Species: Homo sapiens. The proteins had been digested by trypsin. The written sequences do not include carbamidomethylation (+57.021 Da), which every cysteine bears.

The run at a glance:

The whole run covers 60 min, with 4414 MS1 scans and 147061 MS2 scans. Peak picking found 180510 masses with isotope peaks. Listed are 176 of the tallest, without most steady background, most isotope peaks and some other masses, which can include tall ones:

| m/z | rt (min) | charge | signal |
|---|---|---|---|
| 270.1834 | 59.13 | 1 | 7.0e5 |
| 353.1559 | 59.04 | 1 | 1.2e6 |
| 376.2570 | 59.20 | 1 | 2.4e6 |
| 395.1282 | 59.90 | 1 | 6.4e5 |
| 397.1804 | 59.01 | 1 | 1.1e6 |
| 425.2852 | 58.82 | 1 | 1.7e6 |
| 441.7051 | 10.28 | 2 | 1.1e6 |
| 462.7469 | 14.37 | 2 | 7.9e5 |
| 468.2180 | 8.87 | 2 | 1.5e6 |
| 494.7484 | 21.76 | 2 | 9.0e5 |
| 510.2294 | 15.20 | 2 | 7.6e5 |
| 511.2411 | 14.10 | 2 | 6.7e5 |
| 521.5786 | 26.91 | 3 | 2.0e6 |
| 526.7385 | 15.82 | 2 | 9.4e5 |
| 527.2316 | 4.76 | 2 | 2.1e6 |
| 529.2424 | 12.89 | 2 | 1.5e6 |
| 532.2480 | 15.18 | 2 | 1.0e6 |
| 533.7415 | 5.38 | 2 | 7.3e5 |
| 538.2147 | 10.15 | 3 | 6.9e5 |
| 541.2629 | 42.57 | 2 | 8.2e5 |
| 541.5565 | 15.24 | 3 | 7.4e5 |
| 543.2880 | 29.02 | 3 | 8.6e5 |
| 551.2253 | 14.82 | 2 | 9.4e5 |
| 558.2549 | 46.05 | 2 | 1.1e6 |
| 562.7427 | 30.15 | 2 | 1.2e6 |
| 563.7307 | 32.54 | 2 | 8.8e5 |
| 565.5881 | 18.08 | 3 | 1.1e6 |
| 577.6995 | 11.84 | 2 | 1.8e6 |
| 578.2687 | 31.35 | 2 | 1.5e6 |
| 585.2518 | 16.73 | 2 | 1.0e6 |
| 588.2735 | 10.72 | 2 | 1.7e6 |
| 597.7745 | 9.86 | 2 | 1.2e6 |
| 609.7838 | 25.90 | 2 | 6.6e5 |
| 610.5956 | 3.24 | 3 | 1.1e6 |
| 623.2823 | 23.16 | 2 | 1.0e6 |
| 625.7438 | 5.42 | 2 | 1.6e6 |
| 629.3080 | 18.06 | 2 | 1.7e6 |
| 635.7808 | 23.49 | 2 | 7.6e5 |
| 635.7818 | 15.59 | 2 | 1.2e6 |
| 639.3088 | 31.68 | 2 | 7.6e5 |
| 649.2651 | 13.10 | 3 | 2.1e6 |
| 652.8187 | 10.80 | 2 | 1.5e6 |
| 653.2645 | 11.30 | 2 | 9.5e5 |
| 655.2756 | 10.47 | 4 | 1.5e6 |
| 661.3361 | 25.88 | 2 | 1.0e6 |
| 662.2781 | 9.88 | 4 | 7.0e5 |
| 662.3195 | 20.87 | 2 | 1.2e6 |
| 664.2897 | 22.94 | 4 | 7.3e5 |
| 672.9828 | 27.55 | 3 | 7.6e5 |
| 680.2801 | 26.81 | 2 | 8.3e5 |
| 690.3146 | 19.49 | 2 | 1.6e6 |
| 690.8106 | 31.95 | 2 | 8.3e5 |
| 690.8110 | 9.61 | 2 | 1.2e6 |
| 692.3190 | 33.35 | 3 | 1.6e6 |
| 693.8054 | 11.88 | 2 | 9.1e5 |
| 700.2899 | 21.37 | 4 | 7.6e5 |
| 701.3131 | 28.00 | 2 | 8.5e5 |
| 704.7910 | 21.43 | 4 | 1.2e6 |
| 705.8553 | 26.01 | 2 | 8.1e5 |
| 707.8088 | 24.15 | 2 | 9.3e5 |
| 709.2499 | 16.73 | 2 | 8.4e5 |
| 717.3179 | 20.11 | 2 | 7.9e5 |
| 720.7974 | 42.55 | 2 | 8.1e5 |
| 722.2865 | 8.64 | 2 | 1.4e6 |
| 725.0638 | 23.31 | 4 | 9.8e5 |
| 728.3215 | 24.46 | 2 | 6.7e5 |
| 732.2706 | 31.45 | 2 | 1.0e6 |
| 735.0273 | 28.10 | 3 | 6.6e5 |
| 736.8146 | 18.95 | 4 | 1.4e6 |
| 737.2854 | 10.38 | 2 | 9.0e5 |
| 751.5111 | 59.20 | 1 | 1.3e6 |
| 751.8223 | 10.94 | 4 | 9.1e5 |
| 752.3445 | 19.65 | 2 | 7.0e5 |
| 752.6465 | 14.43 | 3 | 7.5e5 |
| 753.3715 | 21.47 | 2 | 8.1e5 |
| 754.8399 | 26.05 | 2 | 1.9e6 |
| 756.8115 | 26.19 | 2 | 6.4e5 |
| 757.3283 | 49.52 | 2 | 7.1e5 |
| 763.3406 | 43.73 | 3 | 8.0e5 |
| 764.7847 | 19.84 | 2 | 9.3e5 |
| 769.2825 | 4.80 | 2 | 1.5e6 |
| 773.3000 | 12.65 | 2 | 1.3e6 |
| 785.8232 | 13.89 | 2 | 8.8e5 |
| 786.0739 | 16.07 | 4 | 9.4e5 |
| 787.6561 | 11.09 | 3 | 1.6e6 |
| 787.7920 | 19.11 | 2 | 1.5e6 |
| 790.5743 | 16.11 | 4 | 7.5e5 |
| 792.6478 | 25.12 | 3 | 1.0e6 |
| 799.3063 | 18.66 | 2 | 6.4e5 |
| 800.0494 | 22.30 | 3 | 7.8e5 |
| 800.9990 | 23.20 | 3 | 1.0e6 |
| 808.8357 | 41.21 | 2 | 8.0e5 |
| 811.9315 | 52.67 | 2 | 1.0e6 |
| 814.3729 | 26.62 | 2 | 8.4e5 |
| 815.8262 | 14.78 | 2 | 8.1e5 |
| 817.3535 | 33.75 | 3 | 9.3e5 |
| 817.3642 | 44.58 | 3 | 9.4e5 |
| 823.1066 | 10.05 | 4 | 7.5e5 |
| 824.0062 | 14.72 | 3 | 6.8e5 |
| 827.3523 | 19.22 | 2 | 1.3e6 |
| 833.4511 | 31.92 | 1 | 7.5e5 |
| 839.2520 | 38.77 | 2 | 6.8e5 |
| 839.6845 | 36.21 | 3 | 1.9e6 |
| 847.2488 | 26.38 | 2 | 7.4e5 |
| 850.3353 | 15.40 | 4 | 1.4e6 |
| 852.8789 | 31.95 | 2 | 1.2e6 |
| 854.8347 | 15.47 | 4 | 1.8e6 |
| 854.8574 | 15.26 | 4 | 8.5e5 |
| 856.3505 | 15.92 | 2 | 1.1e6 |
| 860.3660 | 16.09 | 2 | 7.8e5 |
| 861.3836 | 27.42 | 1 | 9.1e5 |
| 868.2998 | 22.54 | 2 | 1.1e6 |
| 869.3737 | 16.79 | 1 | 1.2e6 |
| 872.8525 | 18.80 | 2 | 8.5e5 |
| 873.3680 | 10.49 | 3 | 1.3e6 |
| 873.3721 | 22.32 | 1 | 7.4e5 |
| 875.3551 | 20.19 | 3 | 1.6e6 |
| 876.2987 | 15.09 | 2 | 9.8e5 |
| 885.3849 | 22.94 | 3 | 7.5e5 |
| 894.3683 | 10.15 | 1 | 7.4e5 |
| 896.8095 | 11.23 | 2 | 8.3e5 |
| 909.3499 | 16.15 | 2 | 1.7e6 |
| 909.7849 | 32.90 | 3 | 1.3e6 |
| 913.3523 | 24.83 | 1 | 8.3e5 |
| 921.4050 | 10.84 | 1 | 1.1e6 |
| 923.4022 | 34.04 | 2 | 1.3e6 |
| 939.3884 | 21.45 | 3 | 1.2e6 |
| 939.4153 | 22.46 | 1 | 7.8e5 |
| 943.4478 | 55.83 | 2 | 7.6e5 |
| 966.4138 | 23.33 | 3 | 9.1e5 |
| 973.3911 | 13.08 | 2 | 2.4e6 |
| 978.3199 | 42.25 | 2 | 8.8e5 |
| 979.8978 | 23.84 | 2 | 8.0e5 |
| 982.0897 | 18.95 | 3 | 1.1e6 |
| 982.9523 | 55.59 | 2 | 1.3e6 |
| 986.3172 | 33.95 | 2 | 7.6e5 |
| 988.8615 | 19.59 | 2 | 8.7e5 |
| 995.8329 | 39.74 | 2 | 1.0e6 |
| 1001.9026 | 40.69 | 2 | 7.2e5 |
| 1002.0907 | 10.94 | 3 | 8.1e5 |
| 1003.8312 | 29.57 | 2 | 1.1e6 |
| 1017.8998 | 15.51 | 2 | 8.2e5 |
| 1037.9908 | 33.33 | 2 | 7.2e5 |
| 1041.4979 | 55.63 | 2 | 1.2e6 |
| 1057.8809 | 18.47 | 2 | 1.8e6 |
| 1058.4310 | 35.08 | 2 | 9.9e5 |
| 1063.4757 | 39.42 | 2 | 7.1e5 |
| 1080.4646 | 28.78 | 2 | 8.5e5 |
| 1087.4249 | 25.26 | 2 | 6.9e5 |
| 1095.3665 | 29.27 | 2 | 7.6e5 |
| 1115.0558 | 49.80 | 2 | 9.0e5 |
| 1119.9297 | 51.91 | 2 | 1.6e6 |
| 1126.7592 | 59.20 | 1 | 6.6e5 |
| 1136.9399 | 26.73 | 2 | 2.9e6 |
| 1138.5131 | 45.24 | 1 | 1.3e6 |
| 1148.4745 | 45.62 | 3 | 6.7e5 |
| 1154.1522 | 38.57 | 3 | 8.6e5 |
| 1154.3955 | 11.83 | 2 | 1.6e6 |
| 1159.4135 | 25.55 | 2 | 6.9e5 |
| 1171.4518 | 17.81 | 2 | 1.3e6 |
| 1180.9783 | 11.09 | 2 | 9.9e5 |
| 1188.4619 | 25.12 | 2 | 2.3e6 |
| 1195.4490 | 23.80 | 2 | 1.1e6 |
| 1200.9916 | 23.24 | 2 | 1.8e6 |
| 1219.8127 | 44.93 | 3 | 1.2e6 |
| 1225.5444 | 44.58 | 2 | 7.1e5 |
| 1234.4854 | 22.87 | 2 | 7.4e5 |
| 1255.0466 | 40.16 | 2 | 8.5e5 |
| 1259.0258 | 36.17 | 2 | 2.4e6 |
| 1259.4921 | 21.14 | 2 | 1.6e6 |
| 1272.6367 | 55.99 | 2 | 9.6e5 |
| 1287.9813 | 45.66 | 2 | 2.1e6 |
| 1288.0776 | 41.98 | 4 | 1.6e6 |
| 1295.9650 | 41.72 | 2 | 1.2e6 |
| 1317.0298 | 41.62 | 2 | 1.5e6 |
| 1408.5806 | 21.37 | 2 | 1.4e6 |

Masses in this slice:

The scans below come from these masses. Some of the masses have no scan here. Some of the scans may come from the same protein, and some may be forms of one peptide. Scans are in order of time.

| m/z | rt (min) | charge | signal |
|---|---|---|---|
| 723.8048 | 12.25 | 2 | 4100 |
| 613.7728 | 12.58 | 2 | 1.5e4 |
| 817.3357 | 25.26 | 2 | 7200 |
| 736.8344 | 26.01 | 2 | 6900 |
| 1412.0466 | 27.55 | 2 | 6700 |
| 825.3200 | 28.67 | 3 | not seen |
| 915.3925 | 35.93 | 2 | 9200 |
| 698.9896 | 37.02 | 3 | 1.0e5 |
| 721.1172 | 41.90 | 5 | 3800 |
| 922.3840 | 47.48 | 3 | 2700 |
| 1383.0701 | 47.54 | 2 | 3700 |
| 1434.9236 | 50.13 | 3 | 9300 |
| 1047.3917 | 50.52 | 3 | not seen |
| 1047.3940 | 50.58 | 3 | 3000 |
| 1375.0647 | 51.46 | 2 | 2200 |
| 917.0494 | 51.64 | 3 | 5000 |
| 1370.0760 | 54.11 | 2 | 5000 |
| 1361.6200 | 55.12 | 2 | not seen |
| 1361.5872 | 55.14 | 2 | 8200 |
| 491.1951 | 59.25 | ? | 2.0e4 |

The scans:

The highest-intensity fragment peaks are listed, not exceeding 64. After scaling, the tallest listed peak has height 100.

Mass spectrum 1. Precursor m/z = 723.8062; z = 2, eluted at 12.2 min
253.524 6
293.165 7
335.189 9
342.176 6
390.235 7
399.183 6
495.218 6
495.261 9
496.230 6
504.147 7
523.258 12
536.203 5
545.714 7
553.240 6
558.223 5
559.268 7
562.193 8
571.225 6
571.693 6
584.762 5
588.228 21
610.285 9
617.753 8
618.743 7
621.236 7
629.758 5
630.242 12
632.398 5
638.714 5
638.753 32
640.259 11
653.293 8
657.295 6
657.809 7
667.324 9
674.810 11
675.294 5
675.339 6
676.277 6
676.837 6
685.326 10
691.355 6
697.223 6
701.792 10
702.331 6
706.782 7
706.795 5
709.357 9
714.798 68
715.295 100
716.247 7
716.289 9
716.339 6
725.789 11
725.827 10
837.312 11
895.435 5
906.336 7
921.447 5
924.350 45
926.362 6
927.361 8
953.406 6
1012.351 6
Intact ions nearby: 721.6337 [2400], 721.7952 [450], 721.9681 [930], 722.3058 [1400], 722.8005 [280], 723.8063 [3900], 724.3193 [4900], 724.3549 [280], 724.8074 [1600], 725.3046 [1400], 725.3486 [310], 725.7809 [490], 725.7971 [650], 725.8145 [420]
Peak assignments: 335.189 [y3 +STK]; 495.218 [y4 +C]; 837.312 [y6 +VY[+79.9663]]; 924.350 [y7 +S]; 588.228 [y9++ +NH]; 638.753 [y10++ +T]; 523.258 [b5]; 610.285 [b6 +S]; 709.357 [b7 +V]; 906.336 [y7-H2O]; 630.242 [y10-NH3++]; 691.355 [b7-H2O]; 495.261 [a5]; 674.810 [precursor-H3PO4++]; 714.798 [precursor-H2O++]; 715.295 [precursor-NH3++]
Best hit: AVTNHSVY[+79.9663]CSTK, confident

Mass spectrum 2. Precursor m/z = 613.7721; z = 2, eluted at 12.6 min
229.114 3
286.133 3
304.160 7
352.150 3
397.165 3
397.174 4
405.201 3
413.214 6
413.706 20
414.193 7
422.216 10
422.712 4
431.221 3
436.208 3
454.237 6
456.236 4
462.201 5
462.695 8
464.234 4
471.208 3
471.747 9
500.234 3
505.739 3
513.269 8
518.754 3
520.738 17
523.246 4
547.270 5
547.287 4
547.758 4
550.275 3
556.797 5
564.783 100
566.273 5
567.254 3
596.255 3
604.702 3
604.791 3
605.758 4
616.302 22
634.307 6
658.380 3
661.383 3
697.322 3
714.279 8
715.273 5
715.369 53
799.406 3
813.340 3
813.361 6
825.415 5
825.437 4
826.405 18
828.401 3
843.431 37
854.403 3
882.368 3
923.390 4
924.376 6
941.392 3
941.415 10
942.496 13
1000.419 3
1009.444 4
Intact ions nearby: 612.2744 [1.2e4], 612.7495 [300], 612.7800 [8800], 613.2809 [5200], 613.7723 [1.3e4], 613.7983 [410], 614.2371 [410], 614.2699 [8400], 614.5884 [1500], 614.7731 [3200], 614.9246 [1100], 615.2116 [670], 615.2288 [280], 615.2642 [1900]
Peak assignments: 304.160 [y2 +ER]; 547.287 [y4 +DK]; 714.279 [y5 +S[+79.9663]]; 813.340 [y6 +V]; 941.415 [y7 +Q]; 471.208 [y7++]; 520.738 [y8++ +V]; 414.193 [b4]; 513.269 [b5 +V]; 923.390 [b8 +S[+79.9663]DK]; 462.201 [b8++]; 616.302 [y5-H3PO4]; 715.369 [y6-H3PO4]; 843.431 [y7-H3PO4]; 924.376 [y7-NH3]; 422.216 [y7-H3PO4++]; 462.695 [y7-NH3++]; 942.496 [y8-H3PO4]; 471.747 [y8-H3PO4++]; 397.174 [b4-NH3]; 697.322 [b7-H3PO4]; 825.415 [b8-H3PO4]; 413.214 [b8-H3PO4++]; 564.783 [precursor-H3PO4++]
Best hit: GEVQVS[+79.9663]DKER, confident

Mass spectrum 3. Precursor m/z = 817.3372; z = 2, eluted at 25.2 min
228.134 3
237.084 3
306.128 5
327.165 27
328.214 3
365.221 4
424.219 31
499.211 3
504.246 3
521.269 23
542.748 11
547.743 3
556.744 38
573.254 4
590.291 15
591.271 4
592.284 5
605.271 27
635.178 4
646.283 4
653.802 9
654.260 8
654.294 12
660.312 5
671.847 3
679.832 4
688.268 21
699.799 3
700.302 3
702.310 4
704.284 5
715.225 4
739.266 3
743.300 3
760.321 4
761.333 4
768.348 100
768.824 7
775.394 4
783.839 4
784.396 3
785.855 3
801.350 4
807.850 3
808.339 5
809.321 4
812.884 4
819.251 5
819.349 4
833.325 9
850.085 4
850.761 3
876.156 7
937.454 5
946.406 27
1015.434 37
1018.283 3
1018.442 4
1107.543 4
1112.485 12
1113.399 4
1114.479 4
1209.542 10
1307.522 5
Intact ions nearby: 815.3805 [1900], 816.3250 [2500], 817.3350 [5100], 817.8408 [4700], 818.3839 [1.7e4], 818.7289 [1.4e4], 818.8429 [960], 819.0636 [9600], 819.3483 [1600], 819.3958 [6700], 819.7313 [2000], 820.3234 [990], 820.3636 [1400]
Peak assignments: 327.165 [y3 +PPN]; 424.219 [y4 +P]; 521.269 [y5 +P]; 688.268 [y6 +S[+79.9663]]; 801.350 [y7 +I]; 704.284 [b6]; 833.325 [b7 +E]; 946.406 [b8 +I]; 1113.399 [b9 +S[+79.9663]]; 1307.522 [b11 +PP]; 654.260 [b11++]; 504.246 [y5-NH3]; 590.291 [y6-H3PO4]; 660.312 [y12-H3PO4++]; 700.302 [y12-H2O++]; 1015.434 [b9-H3PO4]; 1112.485 [b10-H3PO4]; 556.744 [b10-H3PO4++]; 1209.542 [b11-H3PO4]; 605.271 [b11-H3PO4++]; 653.802 [b12-H3PO4++]; 768.348 [precursor-H3PO4++]; 808.339 [precursor-H2O++]
Best hit: TDSREDEIS[+79.9663]PPPPN, confident

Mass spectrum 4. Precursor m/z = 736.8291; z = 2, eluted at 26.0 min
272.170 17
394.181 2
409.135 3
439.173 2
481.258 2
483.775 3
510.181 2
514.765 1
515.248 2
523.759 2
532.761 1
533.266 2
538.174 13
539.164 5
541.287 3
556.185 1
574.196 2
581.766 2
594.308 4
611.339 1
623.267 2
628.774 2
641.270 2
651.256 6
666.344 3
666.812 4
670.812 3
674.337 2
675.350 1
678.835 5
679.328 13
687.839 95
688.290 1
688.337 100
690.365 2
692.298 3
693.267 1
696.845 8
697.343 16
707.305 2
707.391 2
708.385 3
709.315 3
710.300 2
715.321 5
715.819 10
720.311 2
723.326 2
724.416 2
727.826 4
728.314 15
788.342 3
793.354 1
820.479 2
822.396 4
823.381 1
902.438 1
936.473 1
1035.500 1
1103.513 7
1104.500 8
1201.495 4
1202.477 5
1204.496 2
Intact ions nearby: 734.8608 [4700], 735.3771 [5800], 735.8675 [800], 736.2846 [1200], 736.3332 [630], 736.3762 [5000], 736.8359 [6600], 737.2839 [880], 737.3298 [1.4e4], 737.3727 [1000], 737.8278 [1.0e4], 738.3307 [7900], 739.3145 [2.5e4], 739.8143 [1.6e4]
Peak assignments: no assignments
Best hit: no confident match

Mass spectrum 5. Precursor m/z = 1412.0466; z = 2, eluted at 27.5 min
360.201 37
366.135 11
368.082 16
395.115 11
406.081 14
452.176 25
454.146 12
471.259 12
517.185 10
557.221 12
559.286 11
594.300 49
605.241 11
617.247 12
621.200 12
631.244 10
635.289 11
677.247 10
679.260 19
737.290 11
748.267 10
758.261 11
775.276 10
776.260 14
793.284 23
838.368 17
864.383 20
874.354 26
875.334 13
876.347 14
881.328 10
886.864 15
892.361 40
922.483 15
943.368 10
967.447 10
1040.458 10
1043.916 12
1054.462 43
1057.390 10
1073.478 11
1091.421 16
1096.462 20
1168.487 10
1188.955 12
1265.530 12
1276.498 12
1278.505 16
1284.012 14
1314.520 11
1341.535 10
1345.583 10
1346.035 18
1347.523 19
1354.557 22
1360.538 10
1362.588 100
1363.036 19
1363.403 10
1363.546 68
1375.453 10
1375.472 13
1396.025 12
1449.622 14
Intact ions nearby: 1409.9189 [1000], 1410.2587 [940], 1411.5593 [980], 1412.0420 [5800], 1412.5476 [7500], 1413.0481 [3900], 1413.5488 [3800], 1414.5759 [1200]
Peak assignments: 360.201 [y3 +QGR]; 594.300 [y5 +SF]; 838.368 [y7 +ED]; 1168.487 [y10 +DSQ]; 1265.530 [y11 +P]; 1362.588 [y12 +P]; 1449.622 [y13 +S]; 679.260 [b8]; 793.284 [b9 +N]; 892.361 [b10 +V]; 1345.583 [y12-NH3]; 1284.012 [y25-H3PO4++]; 517.185 [b6-H2O]; 775.276 [b9-H2O]; 776.260 [b9-NH3]; 874.354 [b10-H2O]; 875.334 [b10-NH3]; 1276.498 [b14-H3PO4]; 1363.036 [precursor-H3PO4++]; 557.221 [int(PDSQE)]
Best hit: GTSDSSSGNVS[+79.9663]EGESPPDSQEDSFQGR, likely; alternatively GTSDSSSGNVSEGES[+79.9663]PPDSQEDSFQGR, unlikely

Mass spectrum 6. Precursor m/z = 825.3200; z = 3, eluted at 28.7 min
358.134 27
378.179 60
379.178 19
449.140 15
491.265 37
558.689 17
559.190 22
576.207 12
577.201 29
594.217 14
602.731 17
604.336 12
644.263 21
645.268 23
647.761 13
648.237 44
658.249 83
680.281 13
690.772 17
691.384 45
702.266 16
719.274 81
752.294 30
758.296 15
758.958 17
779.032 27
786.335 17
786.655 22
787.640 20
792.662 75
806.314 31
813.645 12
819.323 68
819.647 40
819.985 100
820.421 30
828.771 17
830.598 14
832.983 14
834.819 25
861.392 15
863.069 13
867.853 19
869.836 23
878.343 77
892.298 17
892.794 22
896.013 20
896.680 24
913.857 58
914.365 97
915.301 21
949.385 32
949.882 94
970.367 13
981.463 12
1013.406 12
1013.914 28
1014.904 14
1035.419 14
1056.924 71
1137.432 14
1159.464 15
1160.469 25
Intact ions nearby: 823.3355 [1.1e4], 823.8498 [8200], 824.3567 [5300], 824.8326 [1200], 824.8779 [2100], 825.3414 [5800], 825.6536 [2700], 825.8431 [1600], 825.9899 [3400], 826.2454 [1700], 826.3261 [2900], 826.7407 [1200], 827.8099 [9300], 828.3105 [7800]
Peak assignments: no assignments
Best hit: not identified

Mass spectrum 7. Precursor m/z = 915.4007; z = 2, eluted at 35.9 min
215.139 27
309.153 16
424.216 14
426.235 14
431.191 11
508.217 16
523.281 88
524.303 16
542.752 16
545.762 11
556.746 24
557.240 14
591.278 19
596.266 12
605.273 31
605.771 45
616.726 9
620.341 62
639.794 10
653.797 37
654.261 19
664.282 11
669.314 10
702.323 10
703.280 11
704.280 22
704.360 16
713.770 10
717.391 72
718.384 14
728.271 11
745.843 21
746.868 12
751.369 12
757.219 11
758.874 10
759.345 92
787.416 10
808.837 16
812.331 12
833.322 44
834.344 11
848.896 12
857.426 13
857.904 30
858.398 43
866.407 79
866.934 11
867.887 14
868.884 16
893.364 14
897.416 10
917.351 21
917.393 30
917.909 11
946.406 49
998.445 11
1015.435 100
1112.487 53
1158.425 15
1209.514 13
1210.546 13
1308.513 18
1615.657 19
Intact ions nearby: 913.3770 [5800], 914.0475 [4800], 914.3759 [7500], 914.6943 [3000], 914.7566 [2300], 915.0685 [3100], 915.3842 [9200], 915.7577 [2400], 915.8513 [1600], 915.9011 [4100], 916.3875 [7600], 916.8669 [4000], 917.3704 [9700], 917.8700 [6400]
Against scan 3, the neutral mass is about 196.13 Da heavier. Recurring here: scan 3's b6, b7, b8 and b11++. Shifted by that mass: that scan's y3 to 523.281 (y5 here), y4 to 620.341 (y6 here), y5 to 717.391 (y7 here).
Peak assignments: 215.139 [y2 +PV]; 426.235 [y4 +PN]; 523.281 [y5 +P]; 620.341 [y6 +P]; 717.391 [y7 +P]; 704.280 [b6]; 833.322 [b7 +E]; 946.406 [b8 +I]; 654.261 [b11++ +S[+79.9663]PP]; 1615.657 [b14 +PPN]; 1015.435 [b9-H3PO4]; 508.217 [b9-H3PO4++]; 1112.487 [b10-H3PO4]; 556.746 [b10-H3PO4++]; 605.273 [b11-H3PO4++]; 653.797 [b12-H3PO4++]; 702.323 [b13-H3PO4++]; 759.345 [b14-H3PO4++]; 866.407 [precursor-H3PO4++]; 309.153 [int(PPN)]; 605.771 [b11-H3PO4++ isotope]
Best hit: TDSREDEIS[+79.9663]PPPPNPV, confident

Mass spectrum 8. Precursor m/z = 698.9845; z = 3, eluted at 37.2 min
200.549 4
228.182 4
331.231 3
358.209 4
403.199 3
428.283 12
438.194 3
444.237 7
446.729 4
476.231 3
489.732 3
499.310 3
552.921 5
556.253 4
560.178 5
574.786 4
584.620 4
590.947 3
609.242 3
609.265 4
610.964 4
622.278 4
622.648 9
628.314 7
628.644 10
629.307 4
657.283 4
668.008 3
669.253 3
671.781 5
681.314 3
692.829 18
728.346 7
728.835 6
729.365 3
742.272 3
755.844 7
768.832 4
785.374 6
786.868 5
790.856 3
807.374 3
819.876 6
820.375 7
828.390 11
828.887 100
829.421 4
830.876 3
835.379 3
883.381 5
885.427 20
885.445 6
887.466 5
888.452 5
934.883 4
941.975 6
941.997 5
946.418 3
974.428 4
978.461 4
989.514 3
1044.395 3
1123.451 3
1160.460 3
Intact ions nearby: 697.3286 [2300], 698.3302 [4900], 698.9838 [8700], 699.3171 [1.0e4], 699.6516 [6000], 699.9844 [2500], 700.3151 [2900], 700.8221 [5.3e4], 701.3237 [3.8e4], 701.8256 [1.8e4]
Peak assignments: 974.428 [y8]; 829.421 [b8]
Best hit: GEDKDGVKYQVS[+79.9663]LTESMK isolated at M+1, unlikely; alternatively HIT[+79.9663]FAGKFEPVQHWCR isolated at M+2, unlikely

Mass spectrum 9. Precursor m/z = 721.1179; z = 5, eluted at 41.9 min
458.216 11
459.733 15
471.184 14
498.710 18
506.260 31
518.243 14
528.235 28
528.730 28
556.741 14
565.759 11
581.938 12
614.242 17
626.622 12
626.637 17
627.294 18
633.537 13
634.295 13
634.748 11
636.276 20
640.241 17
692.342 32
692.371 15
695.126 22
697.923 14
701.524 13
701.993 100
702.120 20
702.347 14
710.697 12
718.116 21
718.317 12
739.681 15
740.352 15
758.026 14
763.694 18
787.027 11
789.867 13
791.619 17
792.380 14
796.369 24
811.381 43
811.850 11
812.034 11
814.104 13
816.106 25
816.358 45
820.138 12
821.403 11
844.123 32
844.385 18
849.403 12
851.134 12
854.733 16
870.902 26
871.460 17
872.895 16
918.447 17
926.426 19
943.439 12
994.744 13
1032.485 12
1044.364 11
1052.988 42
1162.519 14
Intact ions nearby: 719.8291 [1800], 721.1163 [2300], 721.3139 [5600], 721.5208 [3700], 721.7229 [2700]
Peak assignments: 506.260 [y4]; 692.371 [y6 +SV]; 821.403 [y7 +E]; 918.447 [y8 +P]; 459.733 [y8++]; 1032.485 [y9 +N]; 870.902 [y15++]; 626.622 [y16+++ +H]; 701.993 [y18+++ +PE]; 739.681 [y19+++ +I]; 792.380 [y21+++ +SA]; 811.381 [y22+++ +G]; 614.242 [b10++]; 1162.519 [y10-NH3]; 796.369 [b7-H3PO4]; 943.439 [b8-H3PO4]; 701.524 [precursor-H3PO4^5]
Best hit: NNLDRNS[+79.9663]FEGSAIPEHPEFSTFNPESVHGHR, likely; alternatively NNLDRNSFEGS[+79.9663]AIPEHPEFSTFNPESVHGHR, unlikely

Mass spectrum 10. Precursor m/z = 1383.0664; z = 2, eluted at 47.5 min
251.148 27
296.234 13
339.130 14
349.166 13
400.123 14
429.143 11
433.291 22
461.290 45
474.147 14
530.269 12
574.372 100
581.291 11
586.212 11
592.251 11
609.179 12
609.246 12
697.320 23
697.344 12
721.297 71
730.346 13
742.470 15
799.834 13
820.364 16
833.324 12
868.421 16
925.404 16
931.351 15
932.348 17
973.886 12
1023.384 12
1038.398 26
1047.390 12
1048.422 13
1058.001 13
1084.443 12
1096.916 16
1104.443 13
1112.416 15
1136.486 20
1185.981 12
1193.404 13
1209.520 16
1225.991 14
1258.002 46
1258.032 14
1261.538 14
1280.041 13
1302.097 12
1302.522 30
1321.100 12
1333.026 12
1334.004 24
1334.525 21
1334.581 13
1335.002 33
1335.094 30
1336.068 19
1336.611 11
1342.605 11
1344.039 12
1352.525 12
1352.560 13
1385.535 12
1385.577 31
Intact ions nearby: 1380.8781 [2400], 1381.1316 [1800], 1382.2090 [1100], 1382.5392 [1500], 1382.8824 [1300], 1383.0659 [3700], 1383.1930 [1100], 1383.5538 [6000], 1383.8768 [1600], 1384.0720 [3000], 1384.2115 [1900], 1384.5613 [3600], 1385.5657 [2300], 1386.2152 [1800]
Peak assignments: 349.166 [y3 +DSK]; 592.251 [y5 +DQ]; 721.297 [y6 +E]; 820.364 [y7 +V]; 1258.002 [y21++]; 251.148 [b2 +HL]; 461.290 [b4 +PL]; 574.372 [b5 +L]; 742.470 [b7 +PA]; 1047.390 [y18-H3PO4++]; 1225.991 [y21-CH4SO++]; 433.291 [a4]
Best hit: HLPLLPAES[+79.9663]EEEDEM[+15.9949]EVEDQDSK, probable

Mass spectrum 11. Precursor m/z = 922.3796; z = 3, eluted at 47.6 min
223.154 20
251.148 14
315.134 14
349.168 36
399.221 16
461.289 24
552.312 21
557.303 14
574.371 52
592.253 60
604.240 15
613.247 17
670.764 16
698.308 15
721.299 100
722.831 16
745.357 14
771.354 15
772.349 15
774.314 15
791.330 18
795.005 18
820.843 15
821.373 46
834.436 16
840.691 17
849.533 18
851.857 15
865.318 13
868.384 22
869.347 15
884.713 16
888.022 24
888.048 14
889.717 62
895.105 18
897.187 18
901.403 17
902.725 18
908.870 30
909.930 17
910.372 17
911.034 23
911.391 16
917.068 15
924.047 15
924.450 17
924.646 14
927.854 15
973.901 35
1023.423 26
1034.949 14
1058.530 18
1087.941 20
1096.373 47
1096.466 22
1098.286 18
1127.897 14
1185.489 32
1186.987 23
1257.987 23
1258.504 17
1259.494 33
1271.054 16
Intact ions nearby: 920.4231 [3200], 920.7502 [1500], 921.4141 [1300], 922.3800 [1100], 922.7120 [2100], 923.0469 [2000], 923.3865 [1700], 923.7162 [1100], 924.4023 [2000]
The same neutral mass as scan 10, in a different charge state and at about the same time. The peaks in common include scan 10's b2, b4, b5, y3, y5, y6 and y21++.
Peak assignments: 349.168 [y3 +DSK]; 592.253 [y5 +DQ]; 721.299 [y6 +E]; 1096.466 [y9 +M[+15.9949]EV]; 613.247 [y10++ +E]; 670.764 [y11++ +D]; 1096.373 [y18++]; 1257.987 [y21++ +PLL]; 251.148 [b2 +HL]; 461.289 [b4 +PL]; 574.371 [b5 +L]; 908.870 [b15++]; 604.240 [y10-H2O++]; 223.154 [a2]; 889.717 [precursor-H3PO4+++]
Best hit: HLPLLPAES[+79.9663]EEEDEM[+15.9949]EVEDQDSK, possible

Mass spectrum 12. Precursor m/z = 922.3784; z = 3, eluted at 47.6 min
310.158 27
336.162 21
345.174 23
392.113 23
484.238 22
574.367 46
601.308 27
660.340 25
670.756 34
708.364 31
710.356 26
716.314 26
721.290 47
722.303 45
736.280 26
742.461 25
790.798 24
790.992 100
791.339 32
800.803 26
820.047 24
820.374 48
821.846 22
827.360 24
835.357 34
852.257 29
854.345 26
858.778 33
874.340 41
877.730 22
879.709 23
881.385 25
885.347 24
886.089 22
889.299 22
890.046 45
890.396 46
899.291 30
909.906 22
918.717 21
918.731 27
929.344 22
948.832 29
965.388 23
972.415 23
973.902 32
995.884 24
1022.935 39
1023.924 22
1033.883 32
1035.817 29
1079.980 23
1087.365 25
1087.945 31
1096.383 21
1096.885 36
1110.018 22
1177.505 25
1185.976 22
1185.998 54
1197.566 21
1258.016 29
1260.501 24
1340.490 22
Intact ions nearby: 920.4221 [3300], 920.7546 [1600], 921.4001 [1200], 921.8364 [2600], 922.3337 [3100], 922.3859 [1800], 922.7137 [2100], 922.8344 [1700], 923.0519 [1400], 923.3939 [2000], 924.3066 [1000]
Peak assignments: 721.290 [y6]; 820.374 [y7 +V]; 1340.490 [y11]; 670.756 [y11++]; 1096.383 [y18++]; 1258.016 [y21++ +PLL]; 574.367 [b5]; 742.461 [b7 +PA]; 835.357 [b14++]; 1022.935 [b17++ +M[+15.9949]EV]; 790.798 [y13-H2O++]; 1087.365 [y18-H2O++]; 392.113 [int(DEM[+15.9949])]; 1096.885 [y18++ isotope]
Best hit: HLPLLPAES[+79.9663]EEEDEM[+15.9949]EVEDQDSK, possible

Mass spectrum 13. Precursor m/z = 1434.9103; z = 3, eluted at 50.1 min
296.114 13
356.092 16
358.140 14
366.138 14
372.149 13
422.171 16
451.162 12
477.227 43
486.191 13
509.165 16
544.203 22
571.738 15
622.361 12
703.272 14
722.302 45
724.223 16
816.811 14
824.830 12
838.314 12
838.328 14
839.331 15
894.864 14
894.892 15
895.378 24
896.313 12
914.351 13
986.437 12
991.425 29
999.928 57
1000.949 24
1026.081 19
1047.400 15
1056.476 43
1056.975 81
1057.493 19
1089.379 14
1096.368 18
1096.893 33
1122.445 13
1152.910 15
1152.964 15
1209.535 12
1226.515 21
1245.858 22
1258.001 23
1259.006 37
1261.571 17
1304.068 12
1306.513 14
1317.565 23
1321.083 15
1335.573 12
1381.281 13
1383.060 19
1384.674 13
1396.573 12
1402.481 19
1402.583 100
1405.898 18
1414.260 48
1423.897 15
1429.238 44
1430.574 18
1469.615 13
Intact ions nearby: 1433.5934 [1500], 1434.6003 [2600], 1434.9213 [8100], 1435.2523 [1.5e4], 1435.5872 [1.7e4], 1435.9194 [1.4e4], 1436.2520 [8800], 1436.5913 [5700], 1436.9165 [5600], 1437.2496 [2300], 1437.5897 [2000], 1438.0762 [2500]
Peak assignments: 477.227 [y4]; 1096.368 [y18++]; 1152.910 [y19++ +L]; 1258.001 [y21++ +PL]; 1383.060 [y23++ +HL]; 914.351 [b9]; 1122.445 [b11 +AH]; 838.328 [b16++]; 894.864 [b17++ +L]; 999.928 [b19++ +PL]; 1056.476 [b20++ +L]; 703.272 [y6-H2O]; 1047.400 [y18-H3PO4++]; 991.425 [b19-NH3++]; 1304.068 [b25-H3PO4++]; 1429.238 [precursor-NH3+++]; 372.149 [int(DQQ)]; 1056.975 [b20++ isotope]
Best hit: [+42.0106]-AGEGDQQDAAHNMGNHLPLLPAES[+79.9663]EEEDEM[+15.9949]EVEDQDSK, possible; alternatively [+42.0106]-AGEGDQQDAAHNMGNHLPLLPAESEEEDEM[+15.9949]EVEDQDS[+79.9663]K, unlikely

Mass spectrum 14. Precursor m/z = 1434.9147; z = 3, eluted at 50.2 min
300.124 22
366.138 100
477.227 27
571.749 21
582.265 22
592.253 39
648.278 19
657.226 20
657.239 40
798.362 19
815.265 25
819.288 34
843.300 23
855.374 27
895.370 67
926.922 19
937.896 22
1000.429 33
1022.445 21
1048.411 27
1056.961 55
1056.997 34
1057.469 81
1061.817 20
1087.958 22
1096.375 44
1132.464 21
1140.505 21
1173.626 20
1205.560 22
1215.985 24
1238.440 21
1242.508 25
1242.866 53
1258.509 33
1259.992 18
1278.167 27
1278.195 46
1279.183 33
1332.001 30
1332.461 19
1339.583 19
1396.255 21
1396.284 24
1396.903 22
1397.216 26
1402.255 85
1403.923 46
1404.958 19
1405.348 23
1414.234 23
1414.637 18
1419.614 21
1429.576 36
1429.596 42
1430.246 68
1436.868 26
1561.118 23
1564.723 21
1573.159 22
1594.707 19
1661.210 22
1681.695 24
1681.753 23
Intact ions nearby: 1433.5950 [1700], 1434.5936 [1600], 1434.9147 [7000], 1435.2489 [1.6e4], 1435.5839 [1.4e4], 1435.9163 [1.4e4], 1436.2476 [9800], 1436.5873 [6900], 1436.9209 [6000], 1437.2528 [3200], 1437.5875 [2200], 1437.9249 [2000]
Peak assignments: 477.227 [y4]; 592.253 [y5 +D]; 1096.375 [y18++]; 1397.216 [y37+++]; 300.124 [b3 +[+42.0106]-AGE]; 843.300 [b8]; 1140.505 [b22++]; 1419.614 [y25-H3PO4++]; 1681.695 [y30-H3PO4++]; 1402.255 [precursor-H3PO4+++]
Best hit: [+42.0106]-AGEGDQQDAAHNMGNHLPLLPAES[+79.9663]EEEDEM[+15.9949]EVEDQDSK, possible

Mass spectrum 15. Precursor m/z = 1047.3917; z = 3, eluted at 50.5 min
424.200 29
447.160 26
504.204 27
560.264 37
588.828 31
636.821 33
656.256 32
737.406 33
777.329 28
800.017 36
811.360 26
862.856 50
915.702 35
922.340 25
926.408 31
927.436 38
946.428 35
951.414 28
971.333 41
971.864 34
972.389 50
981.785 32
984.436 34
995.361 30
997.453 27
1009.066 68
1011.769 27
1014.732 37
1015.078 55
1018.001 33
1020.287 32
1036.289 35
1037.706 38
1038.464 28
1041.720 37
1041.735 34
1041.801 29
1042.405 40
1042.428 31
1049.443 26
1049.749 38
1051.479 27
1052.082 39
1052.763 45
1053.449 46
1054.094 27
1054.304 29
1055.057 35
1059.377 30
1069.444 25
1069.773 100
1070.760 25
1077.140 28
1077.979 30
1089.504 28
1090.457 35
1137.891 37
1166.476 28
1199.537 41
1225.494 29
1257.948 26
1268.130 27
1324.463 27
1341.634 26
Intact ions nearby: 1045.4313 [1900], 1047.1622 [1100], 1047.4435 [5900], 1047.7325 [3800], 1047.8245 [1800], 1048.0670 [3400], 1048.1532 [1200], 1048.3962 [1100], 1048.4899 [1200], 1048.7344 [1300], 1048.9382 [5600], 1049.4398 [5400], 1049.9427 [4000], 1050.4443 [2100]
Peak assignments: 971.333 [y15++]; 1257.948 [y21++]; 1199.537 [b14]; 922.340 [y15-H3PO4++]; 424.200 [b6-H2O]; 1014.732 [precursor-H3PO4+++]; 1041.720 [precursor-NH3+++]
Best hit: AGGGAQPSQTATGDPS[+79.9663]DEDEDS[+79.9663]DLEEFVR, possible

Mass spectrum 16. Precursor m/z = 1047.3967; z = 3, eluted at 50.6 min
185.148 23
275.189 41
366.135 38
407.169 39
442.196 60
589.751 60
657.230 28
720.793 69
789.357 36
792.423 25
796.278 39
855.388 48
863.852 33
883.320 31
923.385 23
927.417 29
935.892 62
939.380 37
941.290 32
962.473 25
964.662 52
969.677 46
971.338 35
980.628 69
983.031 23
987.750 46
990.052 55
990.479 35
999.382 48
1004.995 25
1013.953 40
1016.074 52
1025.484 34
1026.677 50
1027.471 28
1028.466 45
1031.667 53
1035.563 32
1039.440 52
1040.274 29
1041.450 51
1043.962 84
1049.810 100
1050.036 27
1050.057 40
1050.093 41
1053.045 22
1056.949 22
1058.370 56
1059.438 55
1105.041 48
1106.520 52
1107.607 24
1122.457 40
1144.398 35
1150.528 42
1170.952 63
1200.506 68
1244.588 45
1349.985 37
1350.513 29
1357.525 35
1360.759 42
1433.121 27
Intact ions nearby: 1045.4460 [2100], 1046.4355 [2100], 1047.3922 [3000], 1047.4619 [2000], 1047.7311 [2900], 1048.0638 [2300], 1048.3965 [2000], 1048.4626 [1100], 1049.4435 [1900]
Peak assignments: 792.423 [y6]; 971.338 [y15++]; 1349.985 [y23++]; 442.196 [b6]; 855.388 [b10]; 1027.471 [b12 +AT]
Best hit: AGGGAQPSQTATGDPS[+79.9663]DEDEDS[+79.9663]DLEEFVR, possible

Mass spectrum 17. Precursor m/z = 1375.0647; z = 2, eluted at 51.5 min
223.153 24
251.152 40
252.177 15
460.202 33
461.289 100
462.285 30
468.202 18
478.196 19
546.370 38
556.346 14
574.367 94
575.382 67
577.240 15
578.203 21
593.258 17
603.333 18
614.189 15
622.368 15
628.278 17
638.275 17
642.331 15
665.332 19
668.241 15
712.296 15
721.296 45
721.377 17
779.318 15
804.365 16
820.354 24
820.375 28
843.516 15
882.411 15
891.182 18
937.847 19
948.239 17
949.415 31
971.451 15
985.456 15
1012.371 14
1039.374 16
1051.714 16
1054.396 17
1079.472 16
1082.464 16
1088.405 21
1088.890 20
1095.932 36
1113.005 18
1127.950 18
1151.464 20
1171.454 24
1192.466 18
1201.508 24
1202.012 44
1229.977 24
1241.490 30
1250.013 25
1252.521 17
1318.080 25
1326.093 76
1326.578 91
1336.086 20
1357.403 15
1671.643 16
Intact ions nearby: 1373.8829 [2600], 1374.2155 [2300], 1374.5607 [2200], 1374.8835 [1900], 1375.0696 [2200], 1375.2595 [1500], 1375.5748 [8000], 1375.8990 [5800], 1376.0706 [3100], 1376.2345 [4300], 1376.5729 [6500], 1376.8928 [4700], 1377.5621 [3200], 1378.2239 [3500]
Relative to scan 10, the neutral mass is about 16.00 Da lighter. The peaks in common include that scan's b2, b4, b5, y6 and y7. Shifted by that mass, divided by the ion's charge: that scan's y21++ to 1250.013.
Peak assignments: 721.296 [y6]; 820.375 [y7 +V]; 949.415 [y8 +E]; 1088.405 [y18++]; 1201.508 [y20++ +LL]; 1250.013 [y21++ +P]; 251.152 [b2 +HL]; 461.289 [b4 +PL]; 574.367 [b5 +L]; 1079.472 [b18++]; 460.202 [y4-NH3]; 1192.466 [y10-NH3]; 1095.932 [y19-H3PO4++]; 1241.490 [y21-NH3++]; 1127.950 [b19-H2O++]; 223.153 [a2]; 1326.093 [precursor-H3PO4++]; 1202.012 [y20++ isotope]
Best hit: HLPLLPAES[+79.9663]EEEDEMEVEDQDSK, possible

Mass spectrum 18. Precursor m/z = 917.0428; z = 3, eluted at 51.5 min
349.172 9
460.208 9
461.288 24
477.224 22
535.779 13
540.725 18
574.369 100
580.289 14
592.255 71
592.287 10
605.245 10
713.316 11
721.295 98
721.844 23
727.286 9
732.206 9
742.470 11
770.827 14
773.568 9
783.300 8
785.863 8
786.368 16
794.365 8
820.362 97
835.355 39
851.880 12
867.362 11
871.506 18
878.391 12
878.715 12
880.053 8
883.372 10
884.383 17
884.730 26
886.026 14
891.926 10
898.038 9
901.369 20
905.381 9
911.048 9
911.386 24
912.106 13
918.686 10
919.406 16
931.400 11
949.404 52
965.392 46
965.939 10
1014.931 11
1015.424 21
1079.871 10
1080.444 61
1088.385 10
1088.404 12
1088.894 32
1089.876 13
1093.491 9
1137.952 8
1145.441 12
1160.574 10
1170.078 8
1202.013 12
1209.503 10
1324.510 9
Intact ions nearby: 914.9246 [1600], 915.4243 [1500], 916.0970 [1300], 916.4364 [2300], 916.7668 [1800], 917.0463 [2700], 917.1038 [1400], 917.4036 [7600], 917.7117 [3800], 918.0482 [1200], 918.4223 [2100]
Relative to scan 10, the neutral mass is about 16.01 Da lighter. Shared peaks include scan 10's b4, b5, b7, y3, y5, y6 and y7.
Peak assignments: 349.172 [y3 +DSK]; 477.224 [y4 +Q]; 592.255 [y5 +D]; 721.295 [y6 +E]; 820.362 [y7 +V]; 949.404 [y8 +E]; 1080.444 [y9 +M]; 540.725 [y9++]; 1209.503 [y10 +E]; 605.245 [y10++]; 1324.510 [y11 +D]; 727.286 [y12++ +E]; 1088.385 [y18++]; 461.288 [b4]; 574.369 [b5 +L]; 742.470 [b7 +PA]; 871.506 [b8 +E]; 713.316 [b12++]; 770.827 [b13++ +D]; 835.355 [b14++ +E]; 965.392 [b16++ +ME]; 1014.931 [b17++ +V]; 460.208 [y4-NH3]; 931.400 [y8-H2O]; 783.300 [y13-NH3++]; 1079.871 [y18-NH3++]; 721.844 [b13-H3PO4++]; 786.368 [b14-H3PO4++]; 851.880 [b15-H3PO4++]; 965.939 [b17-H3PO4++]; 884.383 [precursor-H3PO4+++]; 911.048 [precursor-H2O+++]; 911.386 [precursor-NH3+++]; 1015.424 [b17++ isotope]
Best hit: HLPLLPAES[+79.9663]EEEDEMEVEDQDSK, confident

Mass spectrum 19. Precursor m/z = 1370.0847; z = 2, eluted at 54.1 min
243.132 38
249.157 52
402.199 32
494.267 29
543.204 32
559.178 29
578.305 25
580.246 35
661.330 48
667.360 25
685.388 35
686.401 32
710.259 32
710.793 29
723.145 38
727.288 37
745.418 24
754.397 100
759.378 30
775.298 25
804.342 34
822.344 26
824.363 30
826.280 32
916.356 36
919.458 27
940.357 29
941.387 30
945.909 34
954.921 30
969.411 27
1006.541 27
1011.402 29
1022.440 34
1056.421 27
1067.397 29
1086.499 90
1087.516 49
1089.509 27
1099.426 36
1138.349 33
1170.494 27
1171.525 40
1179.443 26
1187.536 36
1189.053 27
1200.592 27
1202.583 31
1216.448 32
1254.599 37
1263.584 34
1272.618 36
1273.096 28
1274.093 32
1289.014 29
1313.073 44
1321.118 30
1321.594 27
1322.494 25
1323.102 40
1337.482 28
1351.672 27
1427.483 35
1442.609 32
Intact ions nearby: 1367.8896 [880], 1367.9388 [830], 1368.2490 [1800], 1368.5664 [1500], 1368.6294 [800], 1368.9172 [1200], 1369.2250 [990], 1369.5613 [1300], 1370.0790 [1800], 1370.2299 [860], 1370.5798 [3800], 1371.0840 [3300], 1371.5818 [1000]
Peak assignments: no assignments
Best hit: none found

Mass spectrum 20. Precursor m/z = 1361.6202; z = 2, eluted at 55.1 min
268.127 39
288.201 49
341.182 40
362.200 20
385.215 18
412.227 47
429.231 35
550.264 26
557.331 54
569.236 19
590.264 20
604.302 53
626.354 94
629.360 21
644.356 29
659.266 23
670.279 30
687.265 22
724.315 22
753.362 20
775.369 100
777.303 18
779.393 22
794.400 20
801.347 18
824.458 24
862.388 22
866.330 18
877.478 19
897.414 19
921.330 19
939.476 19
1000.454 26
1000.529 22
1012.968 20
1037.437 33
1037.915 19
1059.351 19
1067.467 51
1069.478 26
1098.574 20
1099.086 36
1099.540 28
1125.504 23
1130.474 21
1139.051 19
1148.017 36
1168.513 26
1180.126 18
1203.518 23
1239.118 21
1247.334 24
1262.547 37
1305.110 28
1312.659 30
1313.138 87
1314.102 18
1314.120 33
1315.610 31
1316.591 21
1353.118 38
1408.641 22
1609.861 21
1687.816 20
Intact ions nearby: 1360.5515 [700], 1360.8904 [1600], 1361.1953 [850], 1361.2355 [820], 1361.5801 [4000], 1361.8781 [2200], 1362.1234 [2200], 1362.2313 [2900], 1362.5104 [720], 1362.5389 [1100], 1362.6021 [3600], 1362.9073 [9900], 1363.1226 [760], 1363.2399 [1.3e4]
Peak assignments: 288.201 [y2 +IR]; 604.302 [y5 +SND]; 775.369 [y7 +GN]; 1067.467 [y9 +YE]; 1168.513 [y10 +T]; 1262.547 [y21++]; 429.231 [b4]; 557.331 [b5 +K]; 724.315 [b6 +S[+79.9663]]; 1037.437 [b9 +PTD]; 385.215 [y3-H2O]; 1203.518 [y20-NH3++]; 626.354 [b6-H3PO4]; 824.458 [b8-H3PO4]; 939.476 [b9-H3PO4]; 779.393 [b14-H3PO4++]; 1353.118 [precursor-NH3++]
Best hit: VVTEKS[+79.9663]PTDWALFTYEGNSNDIR, possible; alternatively VVTEKSPT[+79.9663]DWALFTYEGNSNDIR, possible

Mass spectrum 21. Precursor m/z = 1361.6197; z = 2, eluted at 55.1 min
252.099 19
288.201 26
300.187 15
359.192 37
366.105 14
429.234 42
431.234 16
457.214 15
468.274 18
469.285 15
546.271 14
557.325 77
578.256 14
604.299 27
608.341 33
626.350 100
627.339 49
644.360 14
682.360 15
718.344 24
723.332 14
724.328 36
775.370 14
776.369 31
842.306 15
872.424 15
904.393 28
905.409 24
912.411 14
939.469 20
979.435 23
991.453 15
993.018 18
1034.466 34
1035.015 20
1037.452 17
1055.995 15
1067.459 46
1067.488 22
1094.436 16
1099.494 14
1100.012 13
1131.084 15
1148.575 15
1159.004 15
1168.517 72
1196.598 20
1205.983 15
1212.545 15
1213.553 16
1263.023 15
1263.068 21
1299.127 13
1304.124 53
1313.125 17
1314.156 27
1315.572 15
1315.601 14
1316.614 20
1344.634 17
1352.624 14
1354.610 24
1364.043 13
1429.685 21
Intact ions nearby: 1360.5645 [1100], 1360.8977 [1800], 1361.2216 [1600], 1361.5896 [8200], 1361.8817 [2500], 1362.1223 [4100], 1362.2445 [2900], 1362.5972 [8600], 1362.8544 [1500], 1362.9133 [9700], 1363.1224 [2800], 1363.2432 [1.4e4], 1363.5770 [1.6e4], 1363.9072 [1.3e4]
Peak assignments: 288.201 [y2 +IR]; 604.299 [y5 +SND]; 718.344 [y6 +N]; 775.370 [y7 +G]; 1067.488 [y9 +YE]; 1168.517 [y10 +T]; 1315.601 [y11 +F]; 300.187 [b3 +VVT]; 429.234 [b4 +E]; 557.325 [b5 +K]; 644.360 [b6 +S]; 1037.452 [b9 +PT[+79.9663]D]; 1034.466 [y18-H3PO4++]; 1213.553 [y21-H3PO4++]; 626.350 [b6-H2O]; 627.339 [b6-NH3]; 905.409 [b8-NH3]; 939.469 [b9-H3PO4]; 1196.598 [b11-H3PO4]; 1352.624 [precursor-H2O++]; 359.192 [int(TEK)]; 366.105 [int(SPT[+79.9663])]; 1316.614 [y11 isotope]
Best hit: VVTEKSPT[+79.9663]DWALFTYEGNSNDIR, possible; alternatively VVTEKS[+79.9663]PTDWALFTYEGNSNDIR, possible

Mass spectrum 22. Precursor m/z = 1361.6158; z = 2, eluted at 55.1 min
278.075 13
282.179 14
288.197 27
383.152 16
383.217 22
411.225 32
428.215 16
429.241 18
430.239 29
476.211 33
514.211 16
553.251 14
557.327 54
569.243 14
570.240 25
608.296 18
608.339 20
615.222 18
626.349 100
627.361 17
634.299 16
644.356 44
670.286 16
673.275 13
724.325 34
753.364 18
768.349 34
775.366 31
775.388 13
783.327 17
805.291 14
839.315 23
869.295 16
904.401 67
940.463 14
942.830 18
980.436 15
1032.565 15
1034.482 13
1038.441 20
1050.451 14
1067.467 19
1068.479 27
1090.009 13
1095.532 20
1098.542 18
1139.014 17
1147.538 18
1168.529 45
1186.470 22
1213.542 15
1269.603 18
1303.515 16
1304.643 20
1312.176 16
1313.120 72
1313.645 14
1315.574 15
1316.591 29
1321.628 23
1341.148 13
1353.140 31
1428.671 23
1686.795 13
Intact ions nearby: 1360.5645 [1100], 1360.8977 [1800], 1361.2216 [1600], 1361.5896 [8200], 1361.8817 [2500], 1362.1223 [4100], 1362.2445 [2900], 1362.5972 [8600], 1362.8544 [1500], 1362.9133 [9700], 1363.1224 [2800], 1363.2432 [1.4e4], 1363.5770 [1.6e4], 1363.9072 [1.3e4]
Peak assignments: 775.366 [y7]; 904.401 [y8 +E]; 1067.467 [y9 +Y]; 1168.529 [y10 +T]; 1315.574 [y11 +F]; 1428.671 [y12 +L]; 429.241 [b4]; 557.327 [b5 +K]; 644.356 [b6 +S]; 1050.451 [y9-NH3]; 1034.482 [y18-H3PO4++]; 1139.014 [y19-NH3++]; 282.179 [b3-H2O]; 411.225 [b4-H2O]; 626.349 [b6-H2O]
Best hit: VVTEKSPT[+79.9663]DWALFTYEGNSNDIR, possible; alternatively VVTEKS[+79.9663]PTDWALFTYEGNSNDIR, unlikely

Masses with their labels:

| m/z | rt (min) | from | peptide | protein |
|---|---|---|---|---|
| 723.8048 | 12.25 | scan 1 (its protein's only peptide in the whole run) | AVTNHSVY[+79.9663]CSTK | DCXR (rests on one peptide) |
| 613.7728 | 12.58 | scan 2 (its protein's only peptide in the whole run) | GEVQVS[+79.9663]DKER | SBDS (rests on one peptide) |
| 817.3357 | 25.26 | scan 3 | TDSREDEIS[+79.9663]PPPPN | PRKAR1A |
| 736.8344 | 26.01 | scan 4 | no label | - |
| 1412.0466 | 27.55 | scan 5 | GTSDSSSGNVS[+79.9663]EGESPPDSQEDSFQGR (site uncertain) | PHF10 |
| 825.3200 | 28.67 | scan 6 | no label | - |
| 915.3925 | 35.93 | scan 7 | TDSREDEIS[+79.9663]PPPPNPV | PRKAR1A |
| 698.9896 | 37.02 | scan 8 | GEDKDGVKYQVS[+79.9663]LTESMK isolated at M+1 (only a guess) | - |
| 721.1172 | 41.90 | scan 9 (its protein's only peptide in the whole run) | NNLDRNS[+79.9663]FEGSAIPEHPEFSTFNPESVHGHR (site uncertain) | FAT1 (rests on one peptide) |
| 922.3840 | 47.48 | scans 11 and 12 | HLPLLPAES[+79.9663]EEEDEM[+15.9949]EVEDQDSK (uncertain) | CRBN, if the peptide is right |
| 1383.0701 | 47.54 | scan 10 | HLPLLPAES[+79.9663]EEEDEM[+15.9949]EVEDQDSK | CRBN |
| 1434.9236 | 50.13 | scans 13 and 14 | [+42.0106]-AGEGDQQDAAHNMGNHLPLLPAES[+79.9663]EEEDEM[+15.9949]EVEDQDSK (uncertain) | CRBN, if the peptide is right |
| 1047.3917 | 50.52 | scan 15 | AGGGAQPSQTATGDPS[+79.9663]DEDEDS[+79.9663]DLEEFVR (uncertain) | UVSSA, if the peptide is right |
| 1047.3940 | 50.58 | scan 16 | AGGGAQPSQTATGDPS[+79.9663]DEDEDS[+79.9663]DLEEFVR (uncertain) | UVSSA, if the peptide is right |
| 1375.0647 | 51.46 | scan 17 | HLPLLPAES[+79.9663]EEEDEMEVEDQDSK (uncertain) | CRBN, if the peptide is right |
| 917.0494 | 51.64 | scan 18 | HLPLLPAES[+79.9663]EEEDEMEVEDQDSK | CRBN |
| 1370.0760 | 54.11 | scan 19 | no label | - |
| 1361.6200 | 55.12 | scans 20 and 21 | VVTEKSPT[+79.9663]DWALFTYEGNSNDIR (site uncertain) | DBNL |
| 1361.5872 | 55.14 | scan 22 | VVTEKSPT[+79.9663]DWALFTYEGNSNDIR (site uncertain) | DBNL |
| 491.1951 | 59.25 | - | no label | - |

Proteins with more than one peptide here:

- Scans 3 and 7: 2 peptides of cAMP-dependent protein kinase type I-alpha regulatory subunit (PRKAR1A, P10644). These scans cover residues 75-90 of its 381 residues.